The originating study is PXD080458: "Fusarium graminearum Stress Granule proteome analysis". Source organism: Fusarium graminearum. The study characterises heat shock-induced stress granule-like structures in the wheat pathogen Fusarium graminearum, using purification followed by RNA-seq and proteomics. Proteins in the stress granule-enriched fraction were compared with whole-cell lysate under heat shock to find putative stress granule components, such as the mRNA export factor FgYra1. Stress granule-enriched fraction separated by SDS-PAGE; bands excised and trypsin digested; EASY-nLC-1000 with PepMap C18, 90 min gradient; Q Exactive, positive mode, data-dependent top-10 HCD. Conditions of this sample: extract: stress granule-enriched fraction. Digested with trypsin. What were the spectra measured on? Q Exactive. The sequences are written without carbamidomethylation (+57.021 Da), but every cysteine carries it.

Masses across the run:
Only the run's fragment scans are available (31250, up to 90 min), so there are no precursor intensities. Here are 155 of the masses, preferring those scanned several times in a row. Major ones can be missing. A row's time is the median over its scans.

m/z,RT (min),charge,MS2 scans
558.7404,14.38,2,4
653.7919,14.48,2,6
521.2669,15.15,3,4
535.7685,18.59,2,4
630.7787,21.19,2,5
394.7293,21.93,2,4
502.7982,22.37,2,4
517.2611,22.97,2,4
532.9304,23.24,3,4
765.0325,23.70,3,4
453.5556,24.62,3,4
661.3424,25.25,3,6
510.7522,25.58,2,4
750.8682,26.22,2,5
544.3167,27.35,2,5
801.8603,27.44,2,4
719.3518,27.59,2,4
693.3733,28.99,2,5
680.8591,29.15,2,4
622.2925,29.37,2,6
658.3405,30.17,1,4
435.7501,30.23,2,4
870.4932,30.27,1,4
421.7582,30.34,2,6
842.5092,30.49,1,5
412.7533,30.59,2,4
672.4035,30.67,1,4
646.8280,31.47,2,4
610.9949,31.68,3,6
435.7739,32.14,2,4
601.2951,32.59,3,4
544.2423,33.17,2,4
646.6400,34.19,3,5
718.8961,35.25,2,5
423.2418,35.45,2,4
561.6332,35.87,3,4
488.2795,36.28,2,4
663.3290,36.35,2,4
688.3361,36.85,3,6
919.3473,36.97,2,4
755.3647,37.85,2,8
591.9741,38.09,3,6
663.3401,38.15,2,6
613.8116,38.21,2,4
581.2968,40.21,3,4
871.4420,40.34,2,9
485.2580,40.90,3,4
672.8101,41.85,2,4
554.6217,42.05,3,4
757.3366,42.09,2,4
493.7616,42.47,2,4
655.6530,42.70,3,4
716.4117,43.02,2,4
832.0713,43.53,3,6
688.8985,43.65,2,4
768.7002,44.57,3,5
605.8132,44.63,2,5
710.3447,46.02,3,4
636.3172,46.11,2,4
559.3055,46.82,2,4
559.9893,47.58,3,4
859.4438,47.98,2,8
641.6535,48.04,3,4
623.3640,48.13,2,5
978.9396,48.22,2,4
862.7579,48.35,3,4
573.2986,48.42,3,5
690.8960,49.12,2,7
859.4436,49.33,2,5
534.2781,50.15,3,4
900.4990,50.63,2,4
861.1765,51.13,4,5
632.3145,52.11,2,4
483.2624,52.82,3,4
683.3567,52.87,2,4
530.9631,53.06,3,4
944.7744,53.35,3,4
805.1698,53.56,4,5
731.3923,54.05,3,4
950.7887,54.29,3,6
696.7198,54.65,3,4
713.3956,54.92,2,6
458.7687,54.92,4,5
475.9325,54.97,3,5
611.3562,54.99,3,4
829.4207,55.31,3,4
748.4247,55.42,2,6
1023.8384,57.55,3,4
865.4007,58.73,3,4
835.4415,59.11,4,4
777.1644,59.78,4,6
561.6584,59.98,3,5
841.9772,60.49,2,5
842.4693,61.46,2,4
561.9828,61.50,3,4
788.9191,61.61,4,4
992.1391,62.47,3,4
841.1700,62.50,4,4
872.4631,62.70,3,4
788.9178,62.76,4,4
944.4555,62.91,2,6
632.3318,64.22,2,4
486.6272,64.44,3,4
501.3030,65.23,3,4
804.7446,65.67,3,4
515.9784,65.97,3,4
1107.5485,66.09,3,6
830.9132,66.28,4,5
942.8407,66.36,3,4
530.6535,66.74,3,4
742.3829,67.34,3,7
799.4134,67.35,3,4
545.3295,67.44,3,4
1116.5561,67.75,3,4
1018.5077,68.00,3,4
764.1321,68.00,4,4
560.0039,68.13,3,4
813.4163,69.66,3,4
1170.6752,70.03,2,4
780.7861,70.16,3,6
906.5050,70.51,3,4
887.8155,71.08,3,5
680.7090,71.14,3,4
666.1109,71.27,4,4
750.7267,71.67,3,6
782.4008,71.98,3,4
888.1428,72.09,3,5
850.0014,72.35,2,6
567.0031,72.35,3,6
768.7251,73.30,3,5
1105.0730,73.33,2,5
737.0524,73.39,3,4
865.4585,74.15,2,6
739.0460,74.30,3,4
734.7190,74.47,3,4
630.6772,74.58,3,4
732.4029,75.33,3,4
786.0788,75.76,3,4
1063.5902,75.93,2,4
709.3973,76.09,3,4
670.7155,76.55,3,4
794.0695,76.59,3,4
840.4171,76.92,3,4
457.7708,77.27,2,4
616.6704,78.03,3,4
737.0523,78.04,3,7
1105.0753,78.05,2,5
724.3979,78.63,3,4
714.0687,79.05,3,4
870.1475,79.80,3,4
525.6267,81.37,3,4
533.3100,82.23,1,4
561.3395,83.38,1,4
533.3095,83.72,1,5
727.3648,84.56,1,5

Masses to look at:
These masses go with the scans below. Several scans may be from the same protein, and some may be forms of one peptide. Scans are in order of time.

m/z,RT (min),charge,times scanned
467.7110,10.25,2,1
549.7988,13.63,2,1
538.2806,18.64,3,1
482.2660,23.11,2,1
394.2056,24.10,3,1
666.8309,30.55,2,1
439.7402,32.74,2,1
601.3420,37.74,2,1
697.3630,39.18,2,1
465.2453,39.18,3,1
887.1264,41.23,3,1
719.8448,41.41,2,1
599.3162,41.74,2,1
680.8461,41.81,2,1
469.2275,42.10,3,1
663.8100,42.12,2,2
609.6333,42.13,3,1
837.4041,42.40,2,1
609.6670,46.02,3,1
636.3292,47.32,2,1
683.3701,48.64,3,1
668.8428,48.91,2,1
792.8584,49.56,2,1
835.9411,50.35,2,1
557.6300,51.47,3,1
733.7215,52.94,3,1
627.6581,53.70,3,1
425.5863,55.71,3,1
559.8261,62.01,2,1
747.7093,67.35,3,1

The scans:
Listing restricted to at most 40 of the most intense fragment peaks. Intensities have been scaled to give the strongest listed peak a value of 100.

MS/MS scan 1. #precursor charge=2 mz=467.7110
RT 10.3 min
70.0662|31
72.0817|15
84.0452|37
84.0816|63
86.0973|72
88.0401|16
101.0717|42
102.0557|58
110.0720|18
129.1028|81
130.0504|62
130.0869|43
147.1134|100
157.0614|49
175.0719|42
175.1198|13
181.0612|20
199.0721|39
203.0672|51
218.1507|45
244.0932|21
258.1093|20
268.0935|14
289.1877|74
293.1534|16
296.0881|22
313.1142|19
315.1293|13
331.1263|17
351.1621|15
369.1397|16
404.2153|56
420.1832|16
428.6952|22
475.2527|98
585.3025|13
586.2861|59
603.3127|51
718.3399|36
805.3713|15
Best candidate: (ac)-SSDQADAAK
Assignment confidence: very strong, 99%
From: Probable threonine--tRNA ligase, cytoplasmic (MDCFG202_LOCUS579495, A0A9N8RQN0, Gibberella zeae)
Matched peaks: imm. Q-NH3 at 84.0452, imm. K-NH3 at 84.0816, imm. D at 88.0401, imm. Q at 101.0717, a1 at 102.0557, y1-H2O at 129.1028, b1 at 130.0504, y1-NH3 at 130.0869, y1 at 147.1134, SD-CO internal at 175.0719, b2-H2O at 199.0721, SD internal at 203.0672, y2 at 218.1507, DQ internal at 244.0932, ADA internal at 258.1093, y3 at 289.1877, y6-H2O²⁺ at 293.1534, SDQ-H2O internal at 313.1142, DQA internal at 315.1293, SDQ internal at 331.1263, y7-NH3²⁺ at 351.1621, y4 at 404.2153, y5 at 475.2527, y6-H2O at 585.3025, y6-NH3 at 586.2861, y6 at 603.3127, y7 at 718.3399, y8 at 805.3713

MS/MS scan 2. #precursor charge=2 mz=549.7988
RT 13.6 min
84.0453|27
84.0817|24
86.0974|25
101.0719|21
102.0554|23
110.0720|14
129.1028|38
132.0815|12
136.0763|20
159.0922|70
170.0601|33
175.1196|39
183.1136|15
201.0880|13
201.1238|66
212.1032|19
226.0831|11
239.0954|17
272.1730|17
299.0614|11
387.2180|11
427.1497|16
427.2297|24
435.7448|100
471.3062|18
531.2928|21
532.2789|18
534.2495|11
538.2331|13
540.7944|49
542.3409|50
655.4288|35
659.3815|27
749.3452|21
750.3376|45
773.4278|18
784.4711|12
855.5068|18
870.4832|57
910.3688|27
Best candidate: QDAEIAAKPR
Assignment confidence: very strong, 99%
From: Probable threonine--tRNA ligase, cytoplasmic (MDCFG202_LOCUS579495, A0A9N8RQN0, Gibberella zeae)
Matched peaks: imm. E-H2O at 84.0453, imm. K-NH3 at 84.0817, imm. L/I at 86.0974, a1 at 101.0719, imm. E at 102.0554, y1 at 175.1196, b2-H2O at 226.0831, y2 at 272.1730, b4-NH3 at 427.1497, y4 at 471.3062, parent-H2O²⁺ at 540.7944, y5 at 542.3409, y6 at 655.4288, y7 at 784.4711, y8 at 855.5068

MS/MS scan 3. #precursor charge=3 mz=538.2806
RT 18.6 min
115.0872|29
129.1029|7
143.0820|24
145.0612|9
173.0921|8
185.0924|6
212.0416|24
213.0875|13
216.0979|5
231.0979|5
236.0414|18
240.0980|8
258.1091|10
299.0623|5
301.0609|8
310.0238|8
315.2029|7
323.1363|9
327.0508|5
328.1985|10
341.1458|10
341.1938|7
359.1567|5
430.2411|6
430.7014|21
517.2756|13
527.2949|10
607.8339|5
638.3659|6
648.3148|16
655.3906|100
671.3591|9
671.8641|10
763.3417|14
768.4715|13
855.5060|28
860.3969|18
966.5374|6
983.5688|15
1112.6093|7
Best candidate: AAEGATEQSLPSRPAK
Assignment confidence: very strong, 99%
From: Probable threonine--tRNA ligase, cytoplasmic (MDCFG202_LOCUS579495, A0A9N8RQN0, Gibberella zeae)
Matched peaks: a2 at 115.0872, y1-H2O at 129.1029, b2 at 143.0820, AT internal at 173.0921, PS internal at 185.0924, TE-H2O internal at 213.0875, QS internal at 216.0979, TE internal at 231.0979, EQ-H2O internal at 240.0980, EQ internal at 258.1091, y3 at 315.2029, y6²⁺ at 328.1985, TEQ-H2O internal at 341.1458, PSR internal at 341.1938, TEQ internal at 359.1567, y6-NH3 at 638.3659, y6 at 655.3906, y13²⁺ at 671.3591, y13²⁺+i at 671.8641, y7 at 768.4715, y8 at 855.5060, y9-NH3 at 966.5374, y9 at 983.5688, y10 at 1112.6093

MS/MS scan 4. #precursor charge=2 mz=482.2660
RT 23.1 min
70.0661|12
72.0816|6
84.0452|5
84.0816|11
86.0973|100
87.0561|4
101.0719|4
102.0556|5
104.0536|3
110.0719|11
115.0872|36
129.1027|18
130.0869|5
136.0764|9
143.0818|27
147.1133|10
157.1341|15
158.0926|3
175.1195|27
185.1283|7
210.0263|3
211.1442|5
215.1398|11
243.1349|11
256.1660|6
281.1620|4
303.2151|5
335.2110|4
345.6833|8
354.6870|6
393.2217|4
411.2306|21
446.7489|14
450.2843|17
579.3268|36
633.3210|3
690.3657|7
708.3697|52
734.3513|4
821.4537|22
Best candidate: AALEEFKR
Assignment confidence: very strong, 99%
From: Small ribosomal subunit protein uS9m (FUG_LOCUS421354, A0A4E9EDW8, Gibberella zeae)
Matched peaks: imm. E-H2O at 84.0452, imm. K-NH3 at 84.0816, imm. L/I at 86.0973, imm. E at 102.0556, a2 at 115.0872, b2 at 143.0818, AL-CO internal at 157.1341, y1-NH3 at 158.0926, y1 at 175.1195, AL internal at 185.1283, LE-CO internal at 215.1398, LE internal at 243.1349, b3 at 256.1660, y4-H2O²⁺ at 281.1620, y2 at 303.2151, y5-H2O²⁺ at 345.6833, y5²⁺ at 354.6870, y6²⁺ at 411.2306, y7²⁺ at 446.7489, y3 at 450.2843, y4 at 579.3268, y5-H2O at 690.3657, y5 at 708.3697, y6 at 821.4537

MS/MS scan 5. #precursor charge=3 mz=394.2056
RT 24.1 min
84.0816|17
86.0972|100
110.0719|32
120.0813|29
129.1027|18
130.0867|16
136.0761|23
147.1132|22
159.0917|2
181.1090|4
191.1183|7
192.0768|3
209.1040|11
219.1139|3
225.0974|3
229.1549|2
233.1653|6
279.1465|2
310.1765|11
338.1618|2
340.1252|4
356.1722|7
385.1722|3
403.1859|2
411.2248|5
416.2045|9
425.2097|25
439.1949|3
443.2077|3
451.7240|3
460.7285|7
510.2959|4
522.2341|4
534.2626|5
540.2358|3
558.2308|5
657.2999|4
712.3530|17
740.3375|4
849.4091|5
Best candidate: IFAHSDVTYK
Assignment confidence: very strong, 99%
From: Probable threonine--tRNA ligase, cytoplasmic (MDCFG202_LOCUS579495, A0A9N8RQN0, Gibberella zeae)
Matched peaks: imm. K-NH3 at 84.0816, imm. L/I at 86.0972, imm. H at 110.0719, imm. F at 120.0813, y1-H2O at 129.1027, y1-NH3 at 130.0867, imm. Y at 136.0761, y1 at 147.1132, AH-CO internal at 181.1090, FA-CO internal at 191.1183, AH internal at 209.1040, FA internal at 219.1139, HS internal at 225.0974, a2 at 233.1653, y2 at 310.1765, HSD internal at 340.1252, FAH internal at 356.1722, SDVT internal at 403.1859, y3 at 411.2248, y7-H2O²⁺ at 416.2045, y7²⁺ at 425.2097, HSDV internal at 439.1949, FAHS internal at 443.2077, y8-H2O²⁺ at 451.7240, y8²⁺ at 460.7285, y4 at 510.2959, y9²⁺ at 534.2626, y6 at 712.3530, y7 at 849.4091

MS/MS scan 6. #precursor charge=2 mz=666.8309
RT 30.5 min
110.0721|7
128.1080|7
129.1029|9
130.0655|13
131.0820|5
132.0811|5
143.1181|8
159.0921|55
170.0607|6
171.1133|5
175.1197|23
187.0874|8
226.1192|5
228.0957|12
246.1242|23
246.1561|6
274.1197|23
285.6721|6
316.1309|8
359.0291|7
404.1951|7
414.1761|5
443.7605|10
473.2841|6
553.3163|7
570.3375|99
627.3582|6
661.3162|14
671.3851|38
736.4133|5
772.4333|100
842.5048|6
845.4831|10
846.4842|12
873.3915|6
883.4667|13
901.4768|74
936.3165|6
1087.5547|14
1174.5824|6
Best candidate: GTSWETTPGAVAR
Assignment confidence: very strong, 99%
From: Probable threonine--tRNA ligase, cytoplasmic (MDCFG202_LOCUS579495, A0A9N8RQN0, Gibberella zeae)
Matched peaks: a2 at 131.0820, AV-CO internal at 143.1181, imm. W at 159.0921, AV internal at 171.1133, y1 at 175.1197, PGA internal at 226.1192, b3-H2O at 228.0957, SW-CO internal at 246.1242, y2 at 246.1561, SW internal at 274.1197, y6²⁺ at 285.6721, WE internal at 316.1309, b4-H2O at 414.1761, y5 at 473.2841, y6-NH3 at 553.3163, y6 at 570.3375, y7 at 671.3851, y8 at 772.4333, y9-H2O at 883.4667, y9 at 901.4768, y10 at 1087.5547, y11 at 1174.5824

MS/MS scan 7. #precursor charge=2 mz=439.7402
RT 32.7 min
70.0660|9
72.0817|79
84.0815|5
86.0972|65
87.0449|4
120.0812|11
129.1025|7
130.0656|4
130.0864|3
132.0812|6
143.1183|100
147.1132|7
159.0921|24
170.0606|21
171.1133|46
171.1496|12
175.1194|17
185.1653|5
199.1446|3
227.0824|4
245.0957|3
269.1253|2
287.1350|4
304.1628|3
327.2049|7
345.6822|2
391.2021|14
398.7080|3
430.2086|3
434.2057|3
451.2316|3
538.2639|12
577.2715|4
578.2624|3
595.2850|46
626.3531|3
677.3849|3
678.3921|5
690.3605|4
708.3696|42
Best candidate: AVLGSFER
Assignment confidence: very strong, 99%
From: Probable threonine--tRNA ligase, cytoplasmic (MDCFG202_LOCUS579495, A0A9N8RQN0, Gibberella zeae)
Matched peaks: imm. V at 72.0817, imm. L/I at 86.0972, imm. F at 120.0812, a2 at 143.1183, b2 at 171.1133, y1 at 175.1194, y2-NH3 at 287.1350, y2 at 304.1628, y6-H2O²⁺ at 345.6822, y3-NH3 at 434.2057, y3 at 451.2316, y4 at 538.2639, y5-H2O at 577.2715, y5-NH3 at 578.2624, y5 at 595.2850, y6-H2O at 690.3605, y6 at 708.3696

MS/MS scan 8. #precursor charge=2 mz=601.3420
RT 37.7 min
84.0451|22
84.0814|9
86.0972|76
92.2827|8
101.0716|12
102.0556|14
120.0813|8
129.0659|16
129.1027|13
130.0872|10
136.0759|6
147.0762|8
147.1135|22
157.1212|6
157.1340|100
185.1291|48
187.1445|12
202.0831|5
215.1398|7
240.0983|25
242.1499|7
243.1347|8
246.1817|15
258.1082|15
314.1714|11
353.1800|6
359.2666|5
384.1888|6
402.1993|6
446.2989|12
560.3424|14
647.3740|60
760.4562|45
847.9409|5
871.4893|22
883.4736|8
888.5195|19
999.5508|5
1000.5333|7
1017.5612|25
Best candidate: ALEQLSNSIVK
Assignment confidence: very strong, 99%
From: Probable threonine--tRNA ligase, cytoplasmic (MDCFG202_LOCUS579495, A0A9N8RQN0, Gibberella zeae)
Matched peaks: imm. E-H2O at 84.0451, imm. K-NH3 at 84.0814, imm. L/I at 86.0972, imm. Q at 101.0716, imm. E at 102.0556, y1-H2O at 129.1027, y1-NH3 at 130.0872, y1 at 147.1135, a2 at 157.1340, b2 at 185.1291, SN internal at 202.0831, LE-CO internal at 215.1398, EQ-H2O internal at 240.0983, QL internal at 242.1499, LE internal at 243.1347, y2 at 246.1817, EQ internal at 258.1082, b3 at 314.1714, y3 at 359.2666, LSNS internal at 402.1993, y4 at 446.2989, y5 at 560.3424, y6 at 647.3740, y7 at 760.4562, y8-NH3 at 871.4893, y8 at 888.5195, y9-H2O at 999.5508, y9-NH3 at 1000.5333, y9 at 1017.5612

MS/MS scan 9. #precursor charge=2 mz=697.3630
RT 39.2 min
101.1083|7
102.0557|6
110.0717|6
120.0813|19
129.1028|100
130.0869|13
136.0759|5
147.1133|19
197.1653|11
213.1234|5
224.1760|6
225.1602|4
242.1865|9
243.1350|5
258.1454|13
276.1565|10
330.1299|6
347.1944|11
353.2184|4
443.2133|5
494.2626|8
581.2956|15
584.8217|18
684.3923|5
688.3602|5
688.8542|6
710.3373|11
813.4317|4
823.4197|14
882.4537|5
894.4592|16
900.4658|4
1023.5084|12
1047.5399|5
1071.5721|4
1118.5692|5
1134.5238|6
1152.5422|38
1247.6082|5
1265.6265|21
Best candidate: KLEEALESFAEK
Assignment confidence: very strong, 99%
From: Probable threonine--tRNA ligase, cytoplasmic (MDCFG202_LOCUS579495, A0A9N8RQN0, Gibberella zeae)
Matched peaks: a1 at 101.1083, imm. E at 102.0557, imm. F at 120.0813, y1-H2O at 129.1028, y1-NH3 at 130.0869, y1 at 147.1133, b2-H2O at 224.1760, b2-NH3 at 225.1602, b2 at 242.1865, LE internal at 243.1350, y2-H2O at 258.1454, y2 at 276.1565, EEA internal at 330.1299, y3 at 347.1944, b3-H2O at 353.2184, LEEA internal at 443.2133, y4 at 494.2626, y5 at 581.2956, b6 at 684.3923, parent-H2O²⁺ at 688.3602, parent-NH3²⁺ at 688.8542, y6 at 710.3373, b7 at 813.4317, y7 at 823.4197, b8-H2O at 882.4537, y8 at 894.4592, b8 at 900.4658, y9 at 1023.5084, b9 at 1047.5399, b10 at 1118.5692, y10-H2O at 1134.5238, y10 at 1152.5422, b11 at 1247.6082, y11 at 1265.6265

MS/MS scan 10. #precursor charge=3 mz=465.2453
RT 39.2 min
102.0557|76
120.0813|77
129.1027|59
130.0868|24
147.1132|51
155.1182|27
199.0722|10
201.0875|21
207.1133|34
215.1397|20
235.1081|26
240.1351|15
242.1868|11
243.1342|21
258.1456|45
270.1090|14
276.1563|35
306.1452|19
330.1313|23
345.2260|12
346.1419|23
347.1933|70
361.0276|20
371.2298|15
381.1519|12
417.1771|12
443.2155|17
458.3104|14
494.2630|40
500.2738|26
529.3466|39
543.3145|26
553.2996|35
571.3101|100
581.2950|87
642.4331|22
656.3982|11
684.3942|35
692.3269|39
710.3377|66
Same neutral mass as scan 9, in a different charge state and at about the same time. The peaks in common include scan 9's b2, b6, y1, y2, y3, y4, y5 and y6.
Best candidate: KLEEALESFAEK
Assignment confidence: very strong, 99%
From: Probable threonine--tRNA ligase, cytoplasmic (MDCFG202_LOCUS579495, A0A9N8RQN0, Gibberella zeae)
Matched peaks: imm. E at 102.0557, imm. F at 120.0813, y1-H2O at 129.1027, y1-NH3 at 130.0868, y1 at 147.1132, EA internal at 201.0875, SF-CO internal at 207.1133, LE-CO internal at 215.1397, SF internal at 235.1081, b2 at 242.1868, LE internal at 243.1342, y2-H2O at 258.1456, y2 at 276.1563, SFA internal at 306.1452, EEA internal at 330.1313, y3 at 347.1933, b3 at 371.2298, LEEA internal at 443.2155, y4 at 494.2630, b4 at 500.2738, a5 at 543.3145, b5-H2O at 553.2996, b5 at 571.3101, y5 at 581.2950, a6 at 656.3982, b6 at 684.3942, y6-H2O at 692.3269, y6 at 710.3377

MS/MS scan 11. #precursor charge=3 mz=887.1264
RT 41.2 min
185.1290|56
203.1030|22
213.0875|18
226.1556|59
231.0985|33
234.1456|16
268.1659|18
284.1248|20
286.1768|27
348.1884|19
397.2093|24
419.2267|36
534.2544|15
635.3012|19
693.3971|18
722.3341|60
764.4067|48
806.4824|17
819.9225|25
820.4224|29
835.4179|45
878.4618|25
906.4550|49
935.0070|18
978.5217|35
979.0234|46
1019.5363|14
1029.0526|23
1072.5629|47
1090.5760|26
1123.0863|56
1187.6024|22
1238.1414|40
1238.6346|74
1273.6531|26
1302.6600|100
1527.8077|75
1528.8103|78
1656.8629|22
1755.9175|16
Best candidate: IATETSTSIVEPKPDALALSTDANSK
Assignment confidence: very strong, 99%
From: Small ribosomal subunit protein uS9m (FUG_LOCUS421354, A0A4E9EDW8, Gibberella zeae)
Matched peaks: b2 at 185.1290, TE-CO internal at 203.1030, PD internal at 213.0875, PK internal at 226.1556, TE internal at 231.0985, y2 at 234.1456, b3-H2O at 268.1659, PDA internal at 284.1248, b3 at 286.1768, y3 at 348.1884, b4-H2O at 397.2093, y4 at 419.2267, y5 at 534.2544, y6 at 635.3012, y7 at 722.3341, y15²⁺ at 764.4067, y16-H2O²⁺ at 819.9225, y16-NH3²⁺ at 820.4224, y8 at 835.4179, y17²⁺ at 878.4618, y9 at 906.4550, y18²⁺ at 935.0070, y19²⁺ at 978.5217, y19²⁺+i at 979.0234, y10 at 1019.5363, y20²⁺ at 1029.0526, y21²⁺ at 1072.5629, y11 at 1090.5760, y22²⁺ at 1123.0863, y23²⁺ at 1187.6024, y24²⁺ at 1238.1414, y24²⁺+i at 1238.6346, y25²⁺ at 1273.6531, y13 at 1302.6600, y15 at 1527.8077, y15+i at 1528.8103, y16 at 1656.8629, y17 at 1755.9175

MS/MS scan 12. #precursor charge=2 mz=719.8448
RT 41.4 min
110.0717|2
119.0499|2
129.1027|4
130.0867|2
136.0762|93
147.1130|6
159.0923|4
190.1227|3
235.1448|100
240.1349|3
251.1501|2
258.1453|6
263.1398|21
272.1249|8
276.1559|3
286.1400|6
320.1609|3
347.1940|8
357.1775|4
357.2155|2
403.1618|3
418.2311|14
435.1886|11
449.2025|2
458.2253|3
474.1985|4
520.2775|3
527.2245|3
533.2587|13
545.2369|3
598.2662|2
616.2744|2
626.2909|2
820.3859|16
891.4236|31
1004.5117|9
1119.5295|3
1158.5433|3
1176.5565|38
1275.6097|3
Best candidate: YVGDIATWDAAEK
Assignment confidence: very strong, 99%
From: Probable threonine--tRNA ligase, cytoplasmic (MDCFG202_LOCUS579495, A0A9N8RQN0, Gibberella zeae)
Matched peaks: y1-H2O at 129.1027, y1-NH3 at 130.0867, imm. Y at 136.0762, y1 at 147.1130, imm. W at 159.0923, a2 at 235.1448, y2-H2O at 258.1453, b2 at 263.1398, VGD internal at 272.1249, y2 at 276.1559, GDI internal at 286.1400, b3 at 320.1609, y3 at 347.1940, GDIA internal at 357.1775, TWD internal at 403.1618, y4 at 418.2311, b4 at 435.1886, ATWD internal at 474.1985, y5 at 533.2587, y7 at 820.3859, y8 at 891.4236, y9 at 1004.5117, y10 at 1119.5295, y11-H2O at 1158.5433, y11 at 1176.5565

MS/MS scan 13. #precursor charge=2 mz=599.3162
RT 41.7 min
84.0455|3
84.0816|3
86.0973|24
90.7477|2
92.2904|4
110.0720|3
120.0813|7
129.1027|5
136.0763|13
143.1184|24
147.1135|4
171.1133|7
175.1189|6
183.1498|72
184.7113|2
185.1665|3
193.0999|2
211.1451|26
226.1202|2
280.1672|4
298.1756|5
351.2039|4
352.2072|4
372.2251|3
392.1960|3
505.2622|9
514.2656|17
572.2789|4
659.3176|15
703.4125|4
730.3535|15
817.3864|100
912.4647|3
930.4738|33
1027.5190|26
Best candidate: AVPLSASYFSR
Assignment confidence: very strong, 99%
From: Small ribosomal subunit protein uS9m (FUG_LOCUS421354, A0A4E9EDW8, Gibberella zeae)
Matched peaks: imm. L/I at 86.0973, imm. F at 120.0813, imm. Y at 136.0763, a2 at 143.1184, b2 at 171.1133, y1 at 175.1189, PL-CO internal at 183.1498, PL internal at 211.1451, PLS-H2O internal at 280.1672, PLS internal at 298.1756, y3-NH3 at 392.1960, y9-H2O²⁺ at 505.2622, y9²⁺ at 514.2656, y4 at 572.2789, y5 at 659.3176, y6 at 730.3535, y7 at 817.3864, y8-H2O at 912.4647, y8 at 930.4738, y9 at 1027.5190

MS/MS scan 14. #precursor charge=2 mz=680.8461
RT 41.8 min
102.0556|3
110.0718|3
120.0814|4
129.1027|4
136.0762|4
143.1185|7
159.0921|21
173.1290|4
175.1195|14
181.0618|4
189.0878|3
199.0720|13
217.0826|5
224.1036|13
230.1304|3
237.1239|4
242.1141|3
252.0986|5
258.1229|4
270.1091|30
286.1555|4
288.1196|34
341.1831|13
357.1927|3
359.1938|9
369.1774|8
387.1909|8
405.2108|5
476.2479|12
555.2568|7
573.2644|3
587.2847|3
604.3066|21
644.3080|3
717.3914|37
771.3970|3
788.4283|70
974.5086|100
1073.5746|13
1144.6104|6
Best candidate: ESAVWALQATER
Assignment confidence: very strong, 99%
From: Small ribosomal subunit protein uS9m (FUG_LOCUS421354, A0A4E9EDW8, Gibberella zeae)
Matched peaks: a1 at 102.0556, imm. W at 159.0921, y1 at 175.1195, a2 at 189.0878, b2-H2O at 199.0720, b2 at 217.0826, WA-CO internal at 230.1304, WA internal at 258.1229, b3-H2O at 270.1091, y2-H2O at 286.1555, b3 at 288.1196, AVW internal at 357.1927, a4 at 359.1938, b4-H2O at 369.1774, b4 at 387.1909, y3 at 405.2108, y4 at 476.2479, b5-H2O at 555.2568, b5 at 573.2644, y5-NH3 at 587.2847, y5 at 604.3066, b6 at 644.3080, y6 at 717.3914, y7-NH3 at 771.3970, y7 at 788.4283, y8 at 974.5086, y9 at 1073.5746, y10 at 1144.6104

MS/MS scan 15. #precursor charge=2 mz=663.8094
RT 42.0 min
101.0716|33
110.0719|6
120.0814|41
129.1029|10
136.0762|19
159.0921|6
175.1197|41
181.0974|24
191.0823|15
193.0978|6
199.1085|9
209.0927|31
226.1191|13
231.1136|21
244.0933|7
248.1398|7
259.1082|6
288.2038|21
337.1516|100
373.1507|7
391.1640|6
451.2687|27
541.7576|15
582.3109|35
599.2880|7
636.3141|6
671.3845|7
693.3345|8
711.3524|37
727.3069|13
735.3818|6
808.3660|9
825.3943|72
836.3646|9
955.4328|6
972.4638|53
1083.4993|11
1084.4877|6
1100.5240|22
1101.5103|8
Best candidate: EPQFNEMYLR
Assignment confidence: very strong, 99%
From: Small ribosomal subunit protein uS9m (FUG_LOCUS421354, A0A4E9EDW8, Gibberella zeae)
Matched peaks: imm. Q at 101.0716, imm. F at 120.0814, imm. Y at 136.0762, y1 at 175.1197, a2 at 199.1085, b2-H2O at 209.0927, PQ internal at 226.1191, NE internal at 244.0933, y2 at 288.2038, b3-H2O at 337.1516, FNE-H2O internal at 373.1507, FNE internal at 391.1640, y3 at 451.2687, y8-H2O²⁺ at 541.7576, y4 at 582.3109, y9²⁺ at 599.2880, y5 at 711.3524, b6-H2O at 727.3069, y6-NH3 at 808.3660, y6 at 825.3943, y7-NH3 at 955.4328, y7 at 972.4638, y8-NH3 at 1083.4993, y8 at 1100.5240

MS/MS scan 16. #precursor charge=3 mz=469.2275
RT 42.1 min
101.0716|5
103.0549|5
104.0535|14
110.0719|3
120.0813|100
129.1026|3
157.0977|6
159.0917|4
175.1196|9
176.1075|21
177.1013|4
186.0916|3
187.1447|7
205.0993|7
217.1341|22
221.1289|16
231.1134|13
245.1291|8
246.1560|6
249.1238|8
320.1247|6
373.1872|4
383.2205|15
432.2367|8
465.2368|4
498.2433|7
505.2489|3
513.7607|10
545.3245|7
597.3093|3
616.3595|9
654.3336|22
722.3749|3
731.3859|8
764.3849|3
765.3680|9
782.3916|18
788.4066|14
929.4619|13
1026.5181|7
Best candidate: FTMPFQGVDHAR
Assignment confidence: very strong, 99%
From: Small ribosomal subunit protein uS9m (FUG_LOCUS421354, A0A4E9EDW8, Gibberella zeae)
Matched peaks: imm. Q at 101.0716, imm. M at 104.0535, imm. H at 110.0719, imm. F at 120.0813, GV-CO internal at 129.1026, GV internal at 157.0977, y1 at 175.1196, PF-CO internal at 217.1341, a2 at 221.1289, b2-H2O at 231.1134, PF internal at 245.1291, y2 at 246.1560, b2 at 249.1238, PFQ internal at 373.1872, y3 at 383.2205, y8²⁺ at 465.2368, y4 at 498.2433, y9-NH3²⁺ at 505.2489, y9²⁺ at 513.7607, y5 at 597.3093, y6 at 654.3336, y7-H2O at 764.3849, y7-NH3 at 765.3680, y7 at 782.3916, y8 at 929.4619, y9 at 1026.5181

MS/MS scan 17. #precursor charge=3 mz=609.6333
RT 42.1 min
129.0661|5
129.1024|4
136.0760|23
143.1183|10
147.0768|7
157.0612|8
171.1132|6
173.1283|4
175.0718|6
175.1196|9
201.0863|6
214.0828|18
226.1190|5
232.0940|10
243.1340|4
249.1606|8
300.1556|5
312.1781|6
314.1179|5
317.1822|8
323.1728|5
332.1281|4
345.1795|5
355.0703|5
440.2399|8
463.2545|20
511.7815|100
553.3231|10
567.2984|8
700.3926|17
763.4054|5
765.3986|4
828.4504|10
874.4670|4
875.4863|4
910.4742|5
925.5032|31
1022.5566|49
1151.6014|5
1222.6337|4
Best candidate: SSGLEMAEPPQFIQHR
Assignment confidence: very strong, 99%
From: Probable threonine--tRNA ligase, cytoplasmic (MDCFG202_LOCUS579495, A0A9N8RQN0, Gibberella zeae)
Matched peaks: GL-CO internal at 143.1183, a2 at 147.0768, b2-H2O at 157.0612, GL internal at 171.1132, b2 at 175.0718, y1 at 175.1196, AE internal at 201.0863, b3-H2O at 214.0828, PQ internal at 226.1190, b3 at 232.0940, LE internal at 243.1340, GLE internal at 300.1556, y2 at 312.1781, EMA-H2O internal at 314.1179, a4 at 317.1822, PPQ internal at 323.1728, EMA internal at 332.1281, b4 at 345.1795, y3 at 440.2399, y7²⁺ at 463.2545, y8²⁺ at 511.7815, y4 at 553.3231, y9-H2O²⁺ at 567.2984, y5 at 700.3926, y6 at 828.4504, y7 at 925.5032, y8 at 1022.5566, y9 at 1151.6014, y10 at 1222.6337

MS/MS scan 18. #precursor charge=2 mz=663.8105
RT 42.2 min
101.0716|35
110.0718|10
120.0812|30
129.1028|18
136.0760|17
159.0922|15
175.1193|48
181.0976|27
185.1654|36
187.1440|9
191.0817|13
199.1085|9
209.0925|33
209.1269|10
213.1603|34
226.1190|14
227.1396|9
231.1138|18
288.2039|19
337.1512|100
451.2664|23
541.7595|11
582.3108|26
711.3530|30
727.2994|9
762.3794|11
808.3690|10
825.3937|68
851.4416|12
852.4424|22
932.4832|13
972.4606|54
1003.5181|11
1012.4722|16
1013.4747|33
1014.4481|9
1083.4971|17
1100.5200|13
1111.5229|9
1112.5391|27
Same precursor as scan 15 and at about the same time. The peaks in common include that scan's y1, y2, y3, y4, y5, y6, y7 and y8.
Best candidate: EPQFNEMYLR
Assignment confidence: very strong, 99%
From: Small ribosomal subunit protein uS9m (FUG_LOCUS421354, A0A4E9EDW8, Gibberella zeae)
Matched peaks: imm. Q at 101.0716, imm. F at 120.0812, imm. Y at 136.0760, y1 at 175.1193, a2 at 199.1085, b2-H2O at 209.0925, PQ internal at 226.1190, y2 at 288.2039, b3-H2O at 337.1512, y3 at 451.2664, y8-H2O²⁺ at 541.7595, y4 at 582.3108, y5 at 711.3530, b6-H2O at 727.2994, y6-NH3 at 808.3690, y6 at 825.3937, y7 at 972.4606, y8-NH3 at 1083.4971, y8 at 1100.5200

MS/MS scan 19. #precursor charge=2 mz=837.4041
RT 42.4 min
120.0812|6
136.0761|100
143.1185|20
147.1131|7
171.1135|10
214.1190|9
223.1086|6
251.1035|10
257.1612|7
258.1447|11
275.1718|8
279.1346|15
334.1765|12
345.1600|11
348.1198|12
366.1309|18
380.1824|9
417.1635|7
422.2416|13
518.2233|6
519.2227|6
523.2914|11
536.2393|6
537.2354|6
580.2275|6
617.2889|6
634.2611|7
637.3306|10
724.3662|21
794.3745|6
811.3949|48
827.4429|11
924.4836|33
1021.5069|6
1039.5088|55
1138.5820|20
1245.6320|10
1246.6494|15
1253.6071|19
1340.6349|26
Best candidate: GLYSDVDLSSNTFQK
Assignment confidence: very strong, 99%
From: Probable threonine--tRNA ligase, cytoplasmic (MDCFG202_LOCUS579495, A0A9N8RQN0, Gibberella zeae)
Matched peaks: imm. F at 120.0812, imm. Y at 136.0761, a2 at 143.1185, y1 at 147.1131, b2 at 171.1135, YS-CO internal at 223.1086, YS internal at 251.1035, y2-H2O at 257.1612, y2-NH3 at 258.1447, y2 at 275.1718, b3 at 334.1765, YSD-H2O internal at 348.1198, YSD internal at 366.1309, SDVD internal at 417.1635, y3 at 422.2416, b5-H2O at 518.2233, y4 at 523.2914, b5 at 536.2393, b6-H2O at 617.2889, y5 at 637.3306, y6 at 724.3662, y7-NH3 at 794.3745, y7 at 811.3949, y8 at 924.4836, y9-H2O at 1021.5069, y9 at 1039.5088, y10 at 1138.5820, y11 at 1253.6071, y12 at 1340.6349

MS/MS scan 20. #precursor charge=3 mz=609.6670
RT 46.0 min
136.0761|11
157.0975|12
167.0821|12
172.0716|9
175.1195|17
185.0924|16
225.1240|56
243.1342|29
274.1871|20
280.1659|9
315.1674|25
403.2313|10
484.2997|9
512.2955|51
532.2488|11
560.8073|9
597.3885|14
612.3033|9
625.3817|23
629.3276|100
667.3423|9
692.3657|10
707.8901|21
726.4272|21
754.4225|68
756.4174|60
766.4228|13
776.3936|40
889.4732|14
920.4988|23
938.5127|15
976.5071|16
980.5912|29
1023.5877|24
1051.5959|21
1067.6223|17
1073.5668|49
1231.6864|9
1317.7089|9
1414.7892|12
Best candidate: RLNQIEPSLFPEEVR
Assignment confidence: strong, 90%
From: Small ribosomal subunit protein uS9m (FUG_LOCUS421354, A0A4E9EDW8, Gibberella zeae)
Matched peaks: PS-CO internal at 157.0975, PS-H2O internal at 167.0821, y1 at 175.1195, PS internal at 185.0924, IE-H2O internal at 225.1240, IE internal at 243.1342, y2 at 274.1871, y5²⁺ at 315.1674, y3 at 403.2313, a4 at 484.2997, b4 at 512.2955, a5 at 597.3885, y5-NH3 at 612.3033, b5 at 625.3817, y5 at 629.3276, a6 at 726.4272, b6 at 754.4225, y6 at 776.3936, y7 at 889.4732, b8-H2O at 920.4988, b8 at 938.5127, y8 at 976.5071, b9 at 1051.5959, y9 at 1073.5668

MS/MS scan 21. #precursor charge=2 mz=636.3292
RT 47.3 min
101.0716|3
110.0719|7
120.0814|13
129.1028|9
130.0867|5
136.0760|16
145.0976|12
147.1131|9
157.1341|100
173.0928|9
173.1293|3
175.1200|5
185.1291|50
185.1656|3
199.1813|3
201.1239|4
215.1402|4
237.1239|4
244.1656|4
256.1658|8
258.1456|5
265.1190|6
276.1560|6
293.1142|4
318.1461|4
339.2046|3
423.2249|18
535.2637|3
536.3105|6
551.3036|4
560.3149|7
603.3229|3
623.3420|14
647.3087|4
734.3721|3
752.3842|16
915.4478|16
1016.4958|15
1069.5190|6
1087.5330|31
Best candidate: AIATYESLFEK
Assignment confidence: very strong, 99%
From: PCI domain-containing protein (FUG_LOCUS704, A0A2H3G6P5, Gibberella zeae)
Matched peaks: imm. F at 120.0814, y1-H2O at 129.1028, y1-NH3 at 130.0867, imm. Y at 136.0760, AT-CO internal at 145.0976, y1 at 147.1131, a2 at 157.1341, AT internal at 173.0928, SL-CO internal at 173.1293, b2 at 185.1291, SL internal at 201.1239, TY-CO internal at 237.1239, b3 at 256.1658, y2-H2O at 258.1456, TY internal at 265.1190, y2 at 276.1560, YE internal at 293.1142, b4-H2O at 339.2046, y3 at 423.2249, y9-H2O²⁺ at 535.2637, y4 at 536.3105, y5 at 623.3420, y6-H2O at 734.3721, y6 at 752.3842, y7 at 915.4478, y8 at 1016.4958, y9-H2O at 1069.5190, y9 at 1087.5330

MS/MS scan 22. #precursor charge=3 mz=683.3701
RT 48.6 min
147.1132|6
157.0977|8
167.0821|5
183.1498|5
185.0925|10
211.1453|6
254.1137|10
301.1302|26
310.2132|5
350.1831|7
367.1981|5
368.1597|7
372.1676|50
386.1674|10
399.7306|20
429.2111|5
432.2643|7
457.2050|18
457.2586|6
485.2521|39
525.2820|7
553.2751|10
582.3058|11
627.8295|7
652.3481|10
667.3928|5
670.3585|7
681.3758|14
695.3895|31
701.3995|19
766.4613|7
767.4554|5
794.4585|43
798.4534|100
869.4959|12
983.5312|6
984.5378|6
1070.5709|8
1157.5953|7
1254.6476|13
Best candidate: YHALPIVPSSNAPPTAWVK
Assignment confidence: very strong, 99%
From: Small ribosomal subunit protein uS9m (FUG_LOCUS421354, A0A4E9EDW8, Gibberella zeae)
Matched peaks: y1 at 147.1132, PS-CO internal at 157.0977, PS-H2O internal at 167.0821, LP-CO internal at 183.1498, PS internal at 185.0925, LP internal at 211.1453, b2 at 301.1302, PIV internal at 310.2132, APPT internal at 367.1981, b3 at 372.1676, PSSN internal at 386.1674, y7²⁺ at 399.7306, y3 at 432.2643, PSSNA internal at 457.2050, a4 at 457.2586, b4 at 485.2521, PPTAW internal at 553.2751, b5 at 582.3058, y12²⁺ at 627.8295, PPTAWV internal at 652.3481, a6 at 667.3928, b6 at 695.3895, y6 at 701.3995, a7 at 766.4613, b7 at 794.4585, y7 at 798.4534, y8 at 869.4959, y9 at 983.5312, y9+i at 984.5378, y10 at 1070.5709, y11 at 1157.5953, y12 at 1254.6476

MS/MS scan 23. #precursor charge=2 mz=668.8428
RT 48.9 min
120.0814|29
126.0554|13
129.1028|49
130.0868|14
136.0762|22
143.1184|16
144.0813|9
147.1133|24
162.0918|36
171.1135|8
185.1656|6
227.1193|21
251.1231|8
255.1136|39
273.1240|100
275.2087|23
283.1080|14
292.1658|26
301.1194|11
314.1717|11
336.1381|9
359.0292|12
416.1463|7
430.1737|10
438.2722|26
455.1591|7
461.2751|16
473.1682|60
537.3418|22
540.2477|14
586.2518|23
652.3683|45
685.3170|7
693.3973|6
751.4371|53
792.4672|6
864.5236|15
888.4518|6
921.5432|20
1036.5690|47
Best candidate: MFGILTEHFGGK
Assignment confidence: strong, 90%
From: Probable threonine--tRNA ligase, cytoplasmic (MDCFG202_LOCUS579495, A0A9N8RQN0, Gibberella zeae)
Matched peaks: imm. F at 120.0814, y1-H2O at 129.1028, y1-NH3 at 130.0868, y1 at 147.1133, a2 at 251.1231, b3 at 336.1381, y8 at 888.4518

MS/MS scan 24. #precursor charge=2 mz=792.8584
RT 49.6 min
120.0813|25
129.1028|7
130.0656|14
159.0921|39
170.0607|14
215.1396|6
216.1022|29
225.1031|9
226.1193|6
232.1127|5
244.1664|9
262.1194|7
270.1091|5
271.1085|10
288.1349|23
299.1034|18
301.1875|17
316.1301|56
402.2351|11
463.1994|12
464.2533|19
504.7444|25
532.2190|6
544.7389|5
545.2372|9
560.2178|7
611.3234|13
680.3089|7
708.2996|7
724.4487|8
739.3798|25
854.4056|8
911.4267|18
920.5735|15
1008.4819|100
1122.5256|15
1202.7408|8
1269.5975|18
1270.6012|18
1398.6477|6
Best candidate: WEFNPGDGAFYGPK
Assignment confidence: very strong, 99%
From: Probable threonine--tRNA ligase, cytoplasmic (MDCFG202_LOCUS579495, A0A9N8RQN0, Gibberella zeae)
Matched peaks: imm. F at 120.0813, y1-H2O at 129.1028, imm. W at 159.0921, y2 at 244.1664, FN internal at 262.1194, PGD internal at 270.1091, a2 at 288.1349, y3 at 301.1875, b2 at 316.1301, b3 at 463.1994, y4 at 464.2533, y10²⁺ at 504.7444, PGDGAF internal at 545.2372, b4-NH3 at 560.2178, y5 at 611.3234, y7 at 739.3798, y8 at 854.4056, y9 at 911.4267, y10 at 1008.4819, y11 at 1122.5256, y12 at 1269.5975, y12+i at 1270.6012, y13 at 1398.6477

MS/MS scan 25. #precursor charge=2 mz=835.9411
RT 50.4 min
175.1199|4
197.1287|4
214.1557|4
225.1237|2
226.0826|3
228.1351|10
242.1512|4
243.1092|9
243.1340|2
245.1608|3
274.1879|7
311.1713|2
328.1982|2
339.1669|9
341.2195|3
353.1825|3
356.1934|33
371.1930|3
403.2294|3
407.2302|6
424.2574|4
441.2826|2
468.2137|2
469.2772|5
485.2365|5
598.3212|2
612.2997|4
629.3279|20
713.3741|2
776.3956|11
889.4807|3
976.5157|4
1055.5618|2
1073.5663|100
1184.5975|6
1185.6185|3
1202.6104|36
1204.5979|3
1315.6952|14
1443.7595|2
Compared with scan 20, the neutral mass is about 156.11 Da lighter. The peaks in common include scan 20's y1, y2, y3, y5, y6, y7, y8 and y9. Shifted by that mass: scan 20's b4 to 356.1934 (b3 here), b5 to 469.2772 (b4 here), b6 to 598.3212 (b5 here).
Best candidate: LNQIEPSLFPEEVR
Assignment confidence: very strong, 99%
From: Small ribosomal subunit protein uS9m (FUG_LOCUS421354, A0A4E9EDW8, Gibberella zeae)
Matched peaks: y1 at 175.1199, QI-CO internal at 214.1557, IE-H2O internal at 225.1237, b2 at 228.1351, QI internal at 242.1512, NQ internal at 243.1092, IE internal at 243.1340, y2 at 274.1879, a3 at 328.1982, b3-NH3 at 339.1669, QIE-H2O internal at 353.1825, b3 at 356.1934, QIE internal at 371.1930, y3 at 403.2294, a4 at 441.2826, b4 at 469.2772, NQIE internal at 485.2365, b5 at 598.3212, y5-NH3 at 612.2997, y5 at 629.3279, y12-H2O²⁺ at 713.3741, y6 at 776.3956, y7 at 889.4807, y8 at 976.5157, y9-H2O at 1055.5618, y9 at 1073.5663, y10-H2O at 1184.5975, y10 at 1202.6104, y11 at 1315.6952, y12 at 1443.7595

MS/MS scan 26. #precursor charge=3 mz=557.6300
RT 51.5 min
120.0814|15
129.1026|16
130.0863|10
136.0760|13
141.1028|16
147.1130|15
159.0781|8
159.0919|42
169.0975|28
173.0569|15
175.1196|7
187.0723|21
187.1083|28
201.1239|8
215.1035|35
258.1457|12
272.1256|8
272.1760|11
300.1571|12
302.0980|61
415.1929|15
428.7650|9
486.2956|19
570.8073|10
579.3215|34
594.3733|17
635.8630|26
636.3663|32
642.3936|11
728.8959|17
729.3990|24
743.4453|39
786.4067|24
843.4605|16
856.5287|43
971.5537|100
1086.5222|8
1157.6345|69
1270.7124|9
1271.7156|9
Best candidate: VDGELWDLTRPLEK
Assignment confidence: very strong, 99%
From: Probable threonine--tRNA ligase, cytoplasmic (MDCFG202_LOCUS579495, A0A9N8RQN0, Gibberella zeae)
Matched peaks: y1-H2O at 129.1026, y1-NH3 at 130.0863, y1 at 147.1130, GE-CO internal at 159.0781, imm. W at 159.0919, DG internal at 173.0569, GE internal at 187.0723, a2 at 187.1083, b2 at 215.1035, y2-H2O at 258.1457, b3 at 272.1256, GEL internal at 300.1571, DGE internal at 302.0980, y7²⁺ at 428.7650, y4 at 486.2956, y9-NH3²⁺ at 570.8073, y9²⁺ at 579.3215, y10²⁺ at 635.8630, y10²⁺+i at 636.3663, y5 at 642.3936, y12²⁺ at 728.8959, y12²⁺+i at 729.3990, y6 at 743.4453, y13²⁺ at 786.4067, y7 at 856.5287, y8 at 971.5537, y9 at 1157.6345, y10 at 1270.7124, y10+i at 1271.7156

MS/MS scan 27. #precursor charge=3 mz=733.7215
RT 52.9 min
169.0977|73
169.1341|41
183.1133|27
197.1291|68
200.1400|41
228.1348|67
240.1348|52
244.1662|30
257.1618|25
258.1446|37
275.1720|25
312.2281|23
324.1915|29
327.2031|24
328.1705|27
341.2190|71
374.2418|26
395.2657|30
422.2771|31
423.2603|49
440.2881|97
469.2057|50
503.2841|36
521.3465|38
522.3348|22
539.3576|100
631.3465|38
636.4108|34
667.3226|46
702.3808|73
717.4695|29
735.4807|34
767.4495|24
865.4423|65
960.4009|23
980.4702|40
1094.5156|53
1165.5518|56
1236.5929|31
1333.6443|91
Best candidate: QVLVVPVMPAANDYAQEVQK
Assignment confidence: very strong, 99%
From: Probable threonine--tRNA ligase, cytoplasmic (MDCFG202_LOCUS579495, A0A9N8RQN0, Gibberella zeae)
Matched peaks: PA internal at 169.0977, VP-CO internal at 169.1341, VP internal at 197.1291, a2 at 200.1400, b2 at 228.1348, PAA internal at 240.1348, y2-H2O at 257.1618, y2-NH3 at 258.1446, y2 at 275.1720, VLV internal at 312.2281, b3-NH3 at 324.1915, PVM internal at 328.1705, b3 at 341.2190, y3 at 374.2418, VVPV internal at 395.2657, b4-H2O at 422.2771, b4-NH3 at 423.2603, b4 at 440.2881, PAAND internal at 469.2057, y4 at 503.2841, b5-H2O at 521.3465, b5-NH3 at 522.3348, b5 at 539.3576, y5 at 631.3465, b6 at 636.4108, y12²⁺ at 667.3226, y6 at 702.3808, b7-H2O at 717.4695, b7 at 735.4807, y7 at 865.4423, y8 at 980.4702, y9 at 1094.5156, y10 at 1165.5518, y11 at 1236.5929, y12 at 1333.6443

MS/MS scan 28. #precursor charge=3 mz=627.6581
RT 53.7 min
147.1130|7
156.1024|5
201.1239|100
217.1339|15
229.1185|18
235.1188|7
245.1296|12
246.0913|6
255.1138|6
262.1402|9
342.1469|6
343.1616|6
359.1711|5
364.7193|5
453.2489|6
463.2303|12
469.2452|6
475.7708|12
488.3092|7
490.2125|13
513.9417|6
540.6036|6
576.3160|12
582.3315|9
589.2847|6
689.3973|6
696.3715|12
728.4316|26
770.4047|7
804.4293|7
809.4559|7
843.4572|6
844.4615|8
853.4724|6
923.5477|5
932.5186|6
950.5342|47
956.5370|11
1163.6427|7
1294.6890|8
Best candidate: DINPFMNVPHEVIIDK
Assignment confidence: very strong, 99%
From: Small ribosomal subunit protein uS9m (FUG_LOCUS421354, A0A4E9EDW8, Gibberella zeae)
Matched peaks: y1 at 147.1130, a2 at 201.1239, PF-CO internal at 217.1339, b2 at 229.1185, PH internal at 235.1188, PF internal at 245.1296, MN internal at 246.0913, y2 at 262.1402, b3 at 343.1616, NPF internal at 359.1711, VPHE internal at 463.2303, y8²⁺ at 475.7708, y4 at 488.3092, NPFM internal at 490.2125, PHEVI internal at 576.3160, y10²⁺ at 582.3315, PFMNV internal at 589.2847, PHEVII internal at 689.3973, y7 at 853.4724, y8-H2O at 932.5186, y8 at 950.5342, y10 at 1163.6427, y11 at 1294.6890
Probable second peptide in the scan: DIKPQNLLLDPNSGILK, 3+, precursor 626.70. Ions: b6 at 696.3715, y7 at 728.4316, b7 at 809.4559, y8 at 843.4572, y9 at 956.5370

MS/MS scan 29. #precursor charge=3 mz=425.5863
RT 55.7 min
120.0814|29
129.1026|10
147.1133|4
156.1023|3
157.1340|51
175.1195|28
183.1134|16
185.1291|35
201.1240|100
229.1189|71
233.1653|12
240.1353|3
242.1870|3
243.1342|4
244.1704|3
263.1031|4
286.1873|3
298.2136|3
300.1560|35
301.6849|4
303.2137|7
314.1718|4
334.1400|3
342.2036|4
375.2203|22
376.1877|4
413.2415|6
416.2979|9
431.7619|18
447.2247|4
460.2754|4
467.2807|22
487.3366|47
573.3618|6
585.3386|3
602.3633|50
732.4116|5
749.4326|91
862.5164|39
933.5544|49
Best candidate: IDIALFDALKR
Assignment confidence: very strong, 99%
From: Probable threonine--tRNA ligase, cytoplasmic (MDCFG202_LOCUS579495, A0A9N8RQN0, Gibberella zeae)
Matched peaks: imm. F at 120.0814, IA-CO internal at 157.1340, y1 at 175.1195, IA internal at 185.1291, a2 at 201.1240, b2 at 229.1189, LK internal at 242.1870, y4²⁺ at 244.1704, FD internal at 263.1031, y2-NH3 at 286.1873, IAL internal at 298.2136, DIA internal at 300.1560, y5²⁺ at 301.6849, y2 at 303.2137, FDA internal at 334.1400, b3 at 342.2036, y6²⁺ at 375.2203, LFD internal at 376.1877, b4 at 413.2415, y3 at 416.2979, y7²⁺ at 431.7619, ALFD internal at 447.2247, y8²⁺ at 467.2807, y4 at 487.3366, y5-NH3 at 585.3386, y5 at 602.3633, y6-NH3 at 732.4116, y6 at 749.4326, y7 at 862.5164, y8 at 933.5544

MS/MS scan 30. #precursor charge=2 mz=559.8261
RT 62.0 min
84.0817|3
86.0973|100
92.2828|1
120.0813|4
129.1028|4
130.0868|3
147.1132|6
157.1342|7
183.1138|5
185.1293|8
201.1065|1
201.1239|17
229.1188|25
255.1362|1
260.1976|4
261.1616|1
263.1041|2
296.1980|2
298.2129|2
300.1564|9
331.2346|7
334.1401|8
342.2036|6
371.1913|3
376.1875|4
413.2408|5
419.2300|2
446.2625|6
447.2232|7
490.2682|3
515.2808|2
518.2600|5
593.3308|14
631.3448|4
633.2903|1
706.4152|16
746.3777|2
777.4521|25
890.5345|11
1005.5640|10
Against scan 29, this peptide measures about 156.10 Da lighter. The peaks in common include that scan's b2, b3 and b4. Moved by the same mass: that scan's y2 to 147.1132 (y1 here), y3 to 260.1976 (y2 here), y4 to 331.2346 (y3 here), y5 to 446.2625 (y4 here), y6 to 593.3308 (y5 here).
Best candidate: IDIALFDALK
Assignment confidence: very strong, 99%
From: Probable threonine--tRNA ligase, cytoplasmic (MDCFG202_LOCUS579495, A0A9N8RQN0, Gibberella zeae)
Matched peaks: imm. K-NH3 at 84.0817, imm. L/I at 86.0973, imm. F at 120.0813, y1-H2O at 129.1028, y1-NH3 at 130.0868, y1 at 147.1132, IA-CO internal at 157.1342, IA internal at 185.1293, a2 at 201.1239, b2 at 229.1188, y2 at 260.1976, LF internal at 261.1616, FD internal at 263.1041, IAL internal at 298.2129, DIA internal at 300.1564, y3 at 331.2346, FDA internal at 334.1401, b3 at 342.2036, LFD internal at 376.1875, b4 at 413.2408, y4 at 446.2625, ALFD internal at 447.2232, y5 at 593.3308, y6 at 706.4152, y7 at 777.4521, y8 at 890.5345, y9 at 1005.5640

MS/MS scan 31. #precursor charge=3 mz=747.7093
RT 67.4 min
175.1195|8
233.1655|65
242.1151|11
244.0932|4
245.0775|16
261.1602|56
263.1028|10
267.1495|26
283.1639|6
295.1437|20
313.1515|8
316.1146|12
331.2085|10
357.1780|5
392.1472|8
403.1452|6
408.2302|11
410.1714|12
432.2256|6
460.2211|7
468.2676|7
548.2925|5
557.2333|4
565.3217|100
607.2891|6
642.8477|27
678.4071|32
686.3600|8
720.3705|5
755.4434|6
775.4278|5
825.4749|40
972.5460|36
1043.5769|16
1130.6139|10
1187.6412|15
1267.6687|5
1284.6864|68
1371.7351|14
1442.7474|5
Best candidate: LFFFDEASPGSAFFLPHGVR
Assignment confidence: very strong, 99%
From: Probable threonine--tRNA ligase, cytoplasmic (MDCFG202_LOCUS579495, A0A9N8RQN0, Gibberella zeae)
Matched peaks: y1 at 175.1195, a2 at 233.1655, SPG internal at 242.1151, DE internal at 245.0775, b2 at 261.1602, FD internal at 263.1028, FF-CO internal at 267.1495, y5²⁺ at 283.1639, FF internal at 295.1437, ASPG internal at 313.1515, DEA internal at 316.1146, y3 at 331.2085, FDE internal at 392.1472, DEAS internal at 403.1452, b3 at 408.2302, FFD internal at 410.1714, PGSAF internal at 460.2211, y4 at 468.2676, y5-NH3 at 548.2925, y5 at 565.3217, PGSAFF internal at 607.2891, y12²⁺ at 642.8477, y6 at 678.4071, y13²⁺ at 686.3600, y7 at 825.4749, y8 at 972.5460, y9 at 1043.5769, y10 at 1130.6139, y11 at 1187.6412, y12-NH3 at 1267.6687, y12 at 1284.6864, y13 at 1371.7351, y14 at 1442.7474

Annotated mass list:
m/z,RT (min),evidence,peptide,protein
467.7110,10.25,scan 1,(ac)-SSDQADAAK,"Probable threonine--tRNA ligase, cytoplasmic (A0A9N8RQN0)"
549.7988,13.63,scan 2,QDAEIAAKPR,"Probable threonine--tRNA ligase, cytoplasmic (A0A9N8RQN0)"
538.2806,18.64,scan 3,AAEGATEQSLPSRPAK,"Probable threonine--tRNA ligase, cytoplasmic (A0A9N8RQN0)"
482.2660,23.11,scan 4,AALEEFKR,Small ribosomal subunit protein uS9m (A0A4E9EDW8)
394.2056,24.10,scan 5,IFAHSDVTYK,"Probable threonine--tRNA ligase, cytoplasmic (A0A9N8RQN0)"
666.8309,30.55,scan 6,GTSWETTPGAVAR,"Probable threonine--tRNA ligase, cytoplasmic (A0A9N8RQN0)"
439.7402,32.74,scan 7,AVLGSFER,"Probable threonine--tRNA ligase, cytoplasmic (A0A9N8RQN0)"
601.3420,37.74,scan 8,ALEQLSNSIVK,"Probable threonine--tRNA ligase, cytoplasmic (A0A9N8RQN0)"
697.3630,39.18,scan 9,KLEEALESFAEK,"Probable threonine--tRNA ligase, cytoplasmic (A0A9N8RQN0)"
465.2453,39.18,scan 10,KLEEALESFAEK,"Probable threonine--tRNA ligase, cytoplasmic (A0A9N8RQN0)"
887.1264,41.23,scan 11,IATETSTSIVEPKPDALALSTDANSK,Small ribosomal subunit protein uS9m (A0A4E9EDW8)
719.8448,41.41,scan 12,YVGDIATWDAAEK,"Probable threonine--tRNA ligase, cytoplasmic (A0A9N8RQN0)"
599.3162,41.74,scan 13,AVPLSASYFSR,Small ribosomal subunit protein uS9m (A0A4E9EDW8)
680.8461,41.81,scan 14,ESAVWALQATER,Small ribosomal subunit protein uS9m (A0A4E9EDW8)
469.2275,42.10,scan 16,FTMPFQGVDHAR,Small ribosomal subunit protein uS9m (A0A4E9EDW8)
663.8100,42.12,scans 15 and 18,EPQFNEMYLR,Small ribosomal subunit protein uS9m (A0A4E9EDW8)
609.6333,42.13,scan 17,SSGLEMAEPPQFIQHR,"Probable threonine--tRNA ligase, cytoplasmic (A0A9N8RQN0)"
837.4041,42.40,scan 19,GLYSDVDLSSNTFQK,"Probable threonine--tRNA ligase, cytoplasmic (A0A9N8RQN0)"
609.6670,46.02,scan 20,RLNQIEPSLFPEEVR,Small ribosomal subunit protein uS9m (A0A4E9EDW8)
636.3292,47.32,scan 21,AIATYESLFEK,PCI domain-containing protein (A0A2H3G6P5)
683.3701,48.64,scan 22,YHALPIVPSSNAPPTAWVK,Small ribosomal subunit protein uS9m (A0A4E9EDW8)
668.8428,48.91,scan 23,MFGILTEHFGGK,"Probable threonine--tRNA ligase, cytoplasmic (A0A9N8RQN0)"
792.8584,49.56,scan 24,WEFNPGDGAFYGPK,"Probable threonine--tRNA ligase, cytoplasmic (A0A9N8RQN0)"
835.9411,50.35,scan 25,LNQIEPSLFPEEVR,Small ribosomal subunit protein uS9m (A0A4E9EDW8)
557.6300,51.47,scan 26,VDGELWDLTRPLEK,"Probable threonine--tRNA ligase, cytoplasmic (A0A9N8RQN0)"
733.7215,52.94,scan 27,QVLVVPVMPAANDYAQEVQK,"Probable threonine--tRNA ligase, cytoplasmic (A0A9N8RQN0)"
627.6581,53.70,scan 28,DINPFMNVPHEVIIDK,Small ribosomal subunit protein uS9m (A0A4E9EDW8)
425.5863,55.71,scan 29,IDIALFDALKR,"Probable threonine--tRNA ligase, cytoplasmic (A0A9N8RQN0)"
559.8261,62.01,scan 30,IDIALFDALK,"Probable threonine--tRNA ligase, cytoplasmic (A0A9N8RQN0)"
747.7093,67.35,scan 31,LFFFDEASPGSAFFLPHGVR,"Probable threonine--tRNA ligase, cytoplasmic (A0A9N8RQN0)"

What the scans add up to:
- Scans 1, 2, 3, 5, 6, 7, 8, 9, 10, 12, 17, 19, 23, 24, 26, 27, 29, 30 and 31: 18 peptides of Probable threonine--tRNA ligase, cytoplasmic (MDCFG202_LOCUS579495, A0A9N8RQN0, Gibberella zeae). These scans cover residues 24-48, 65-80, 91-100, 115-127, 142-155, 224-234, 356-375, 443-452, 529-553, 558-582, 635-654, 663-682 and 688-702 of its 767 residues.
- Scans 4, 11, 13, 14, 15, 16, 18, 20, 22, 25 and 28: 10 peptides of Small ribosomal subunit protein uS9m (FUG_LOCUS421354, A0A4E9EDW8, Gibberella zeae). These scans cover residues 39-97, 105-123, 149-187 and 231-242 of its 315 residues.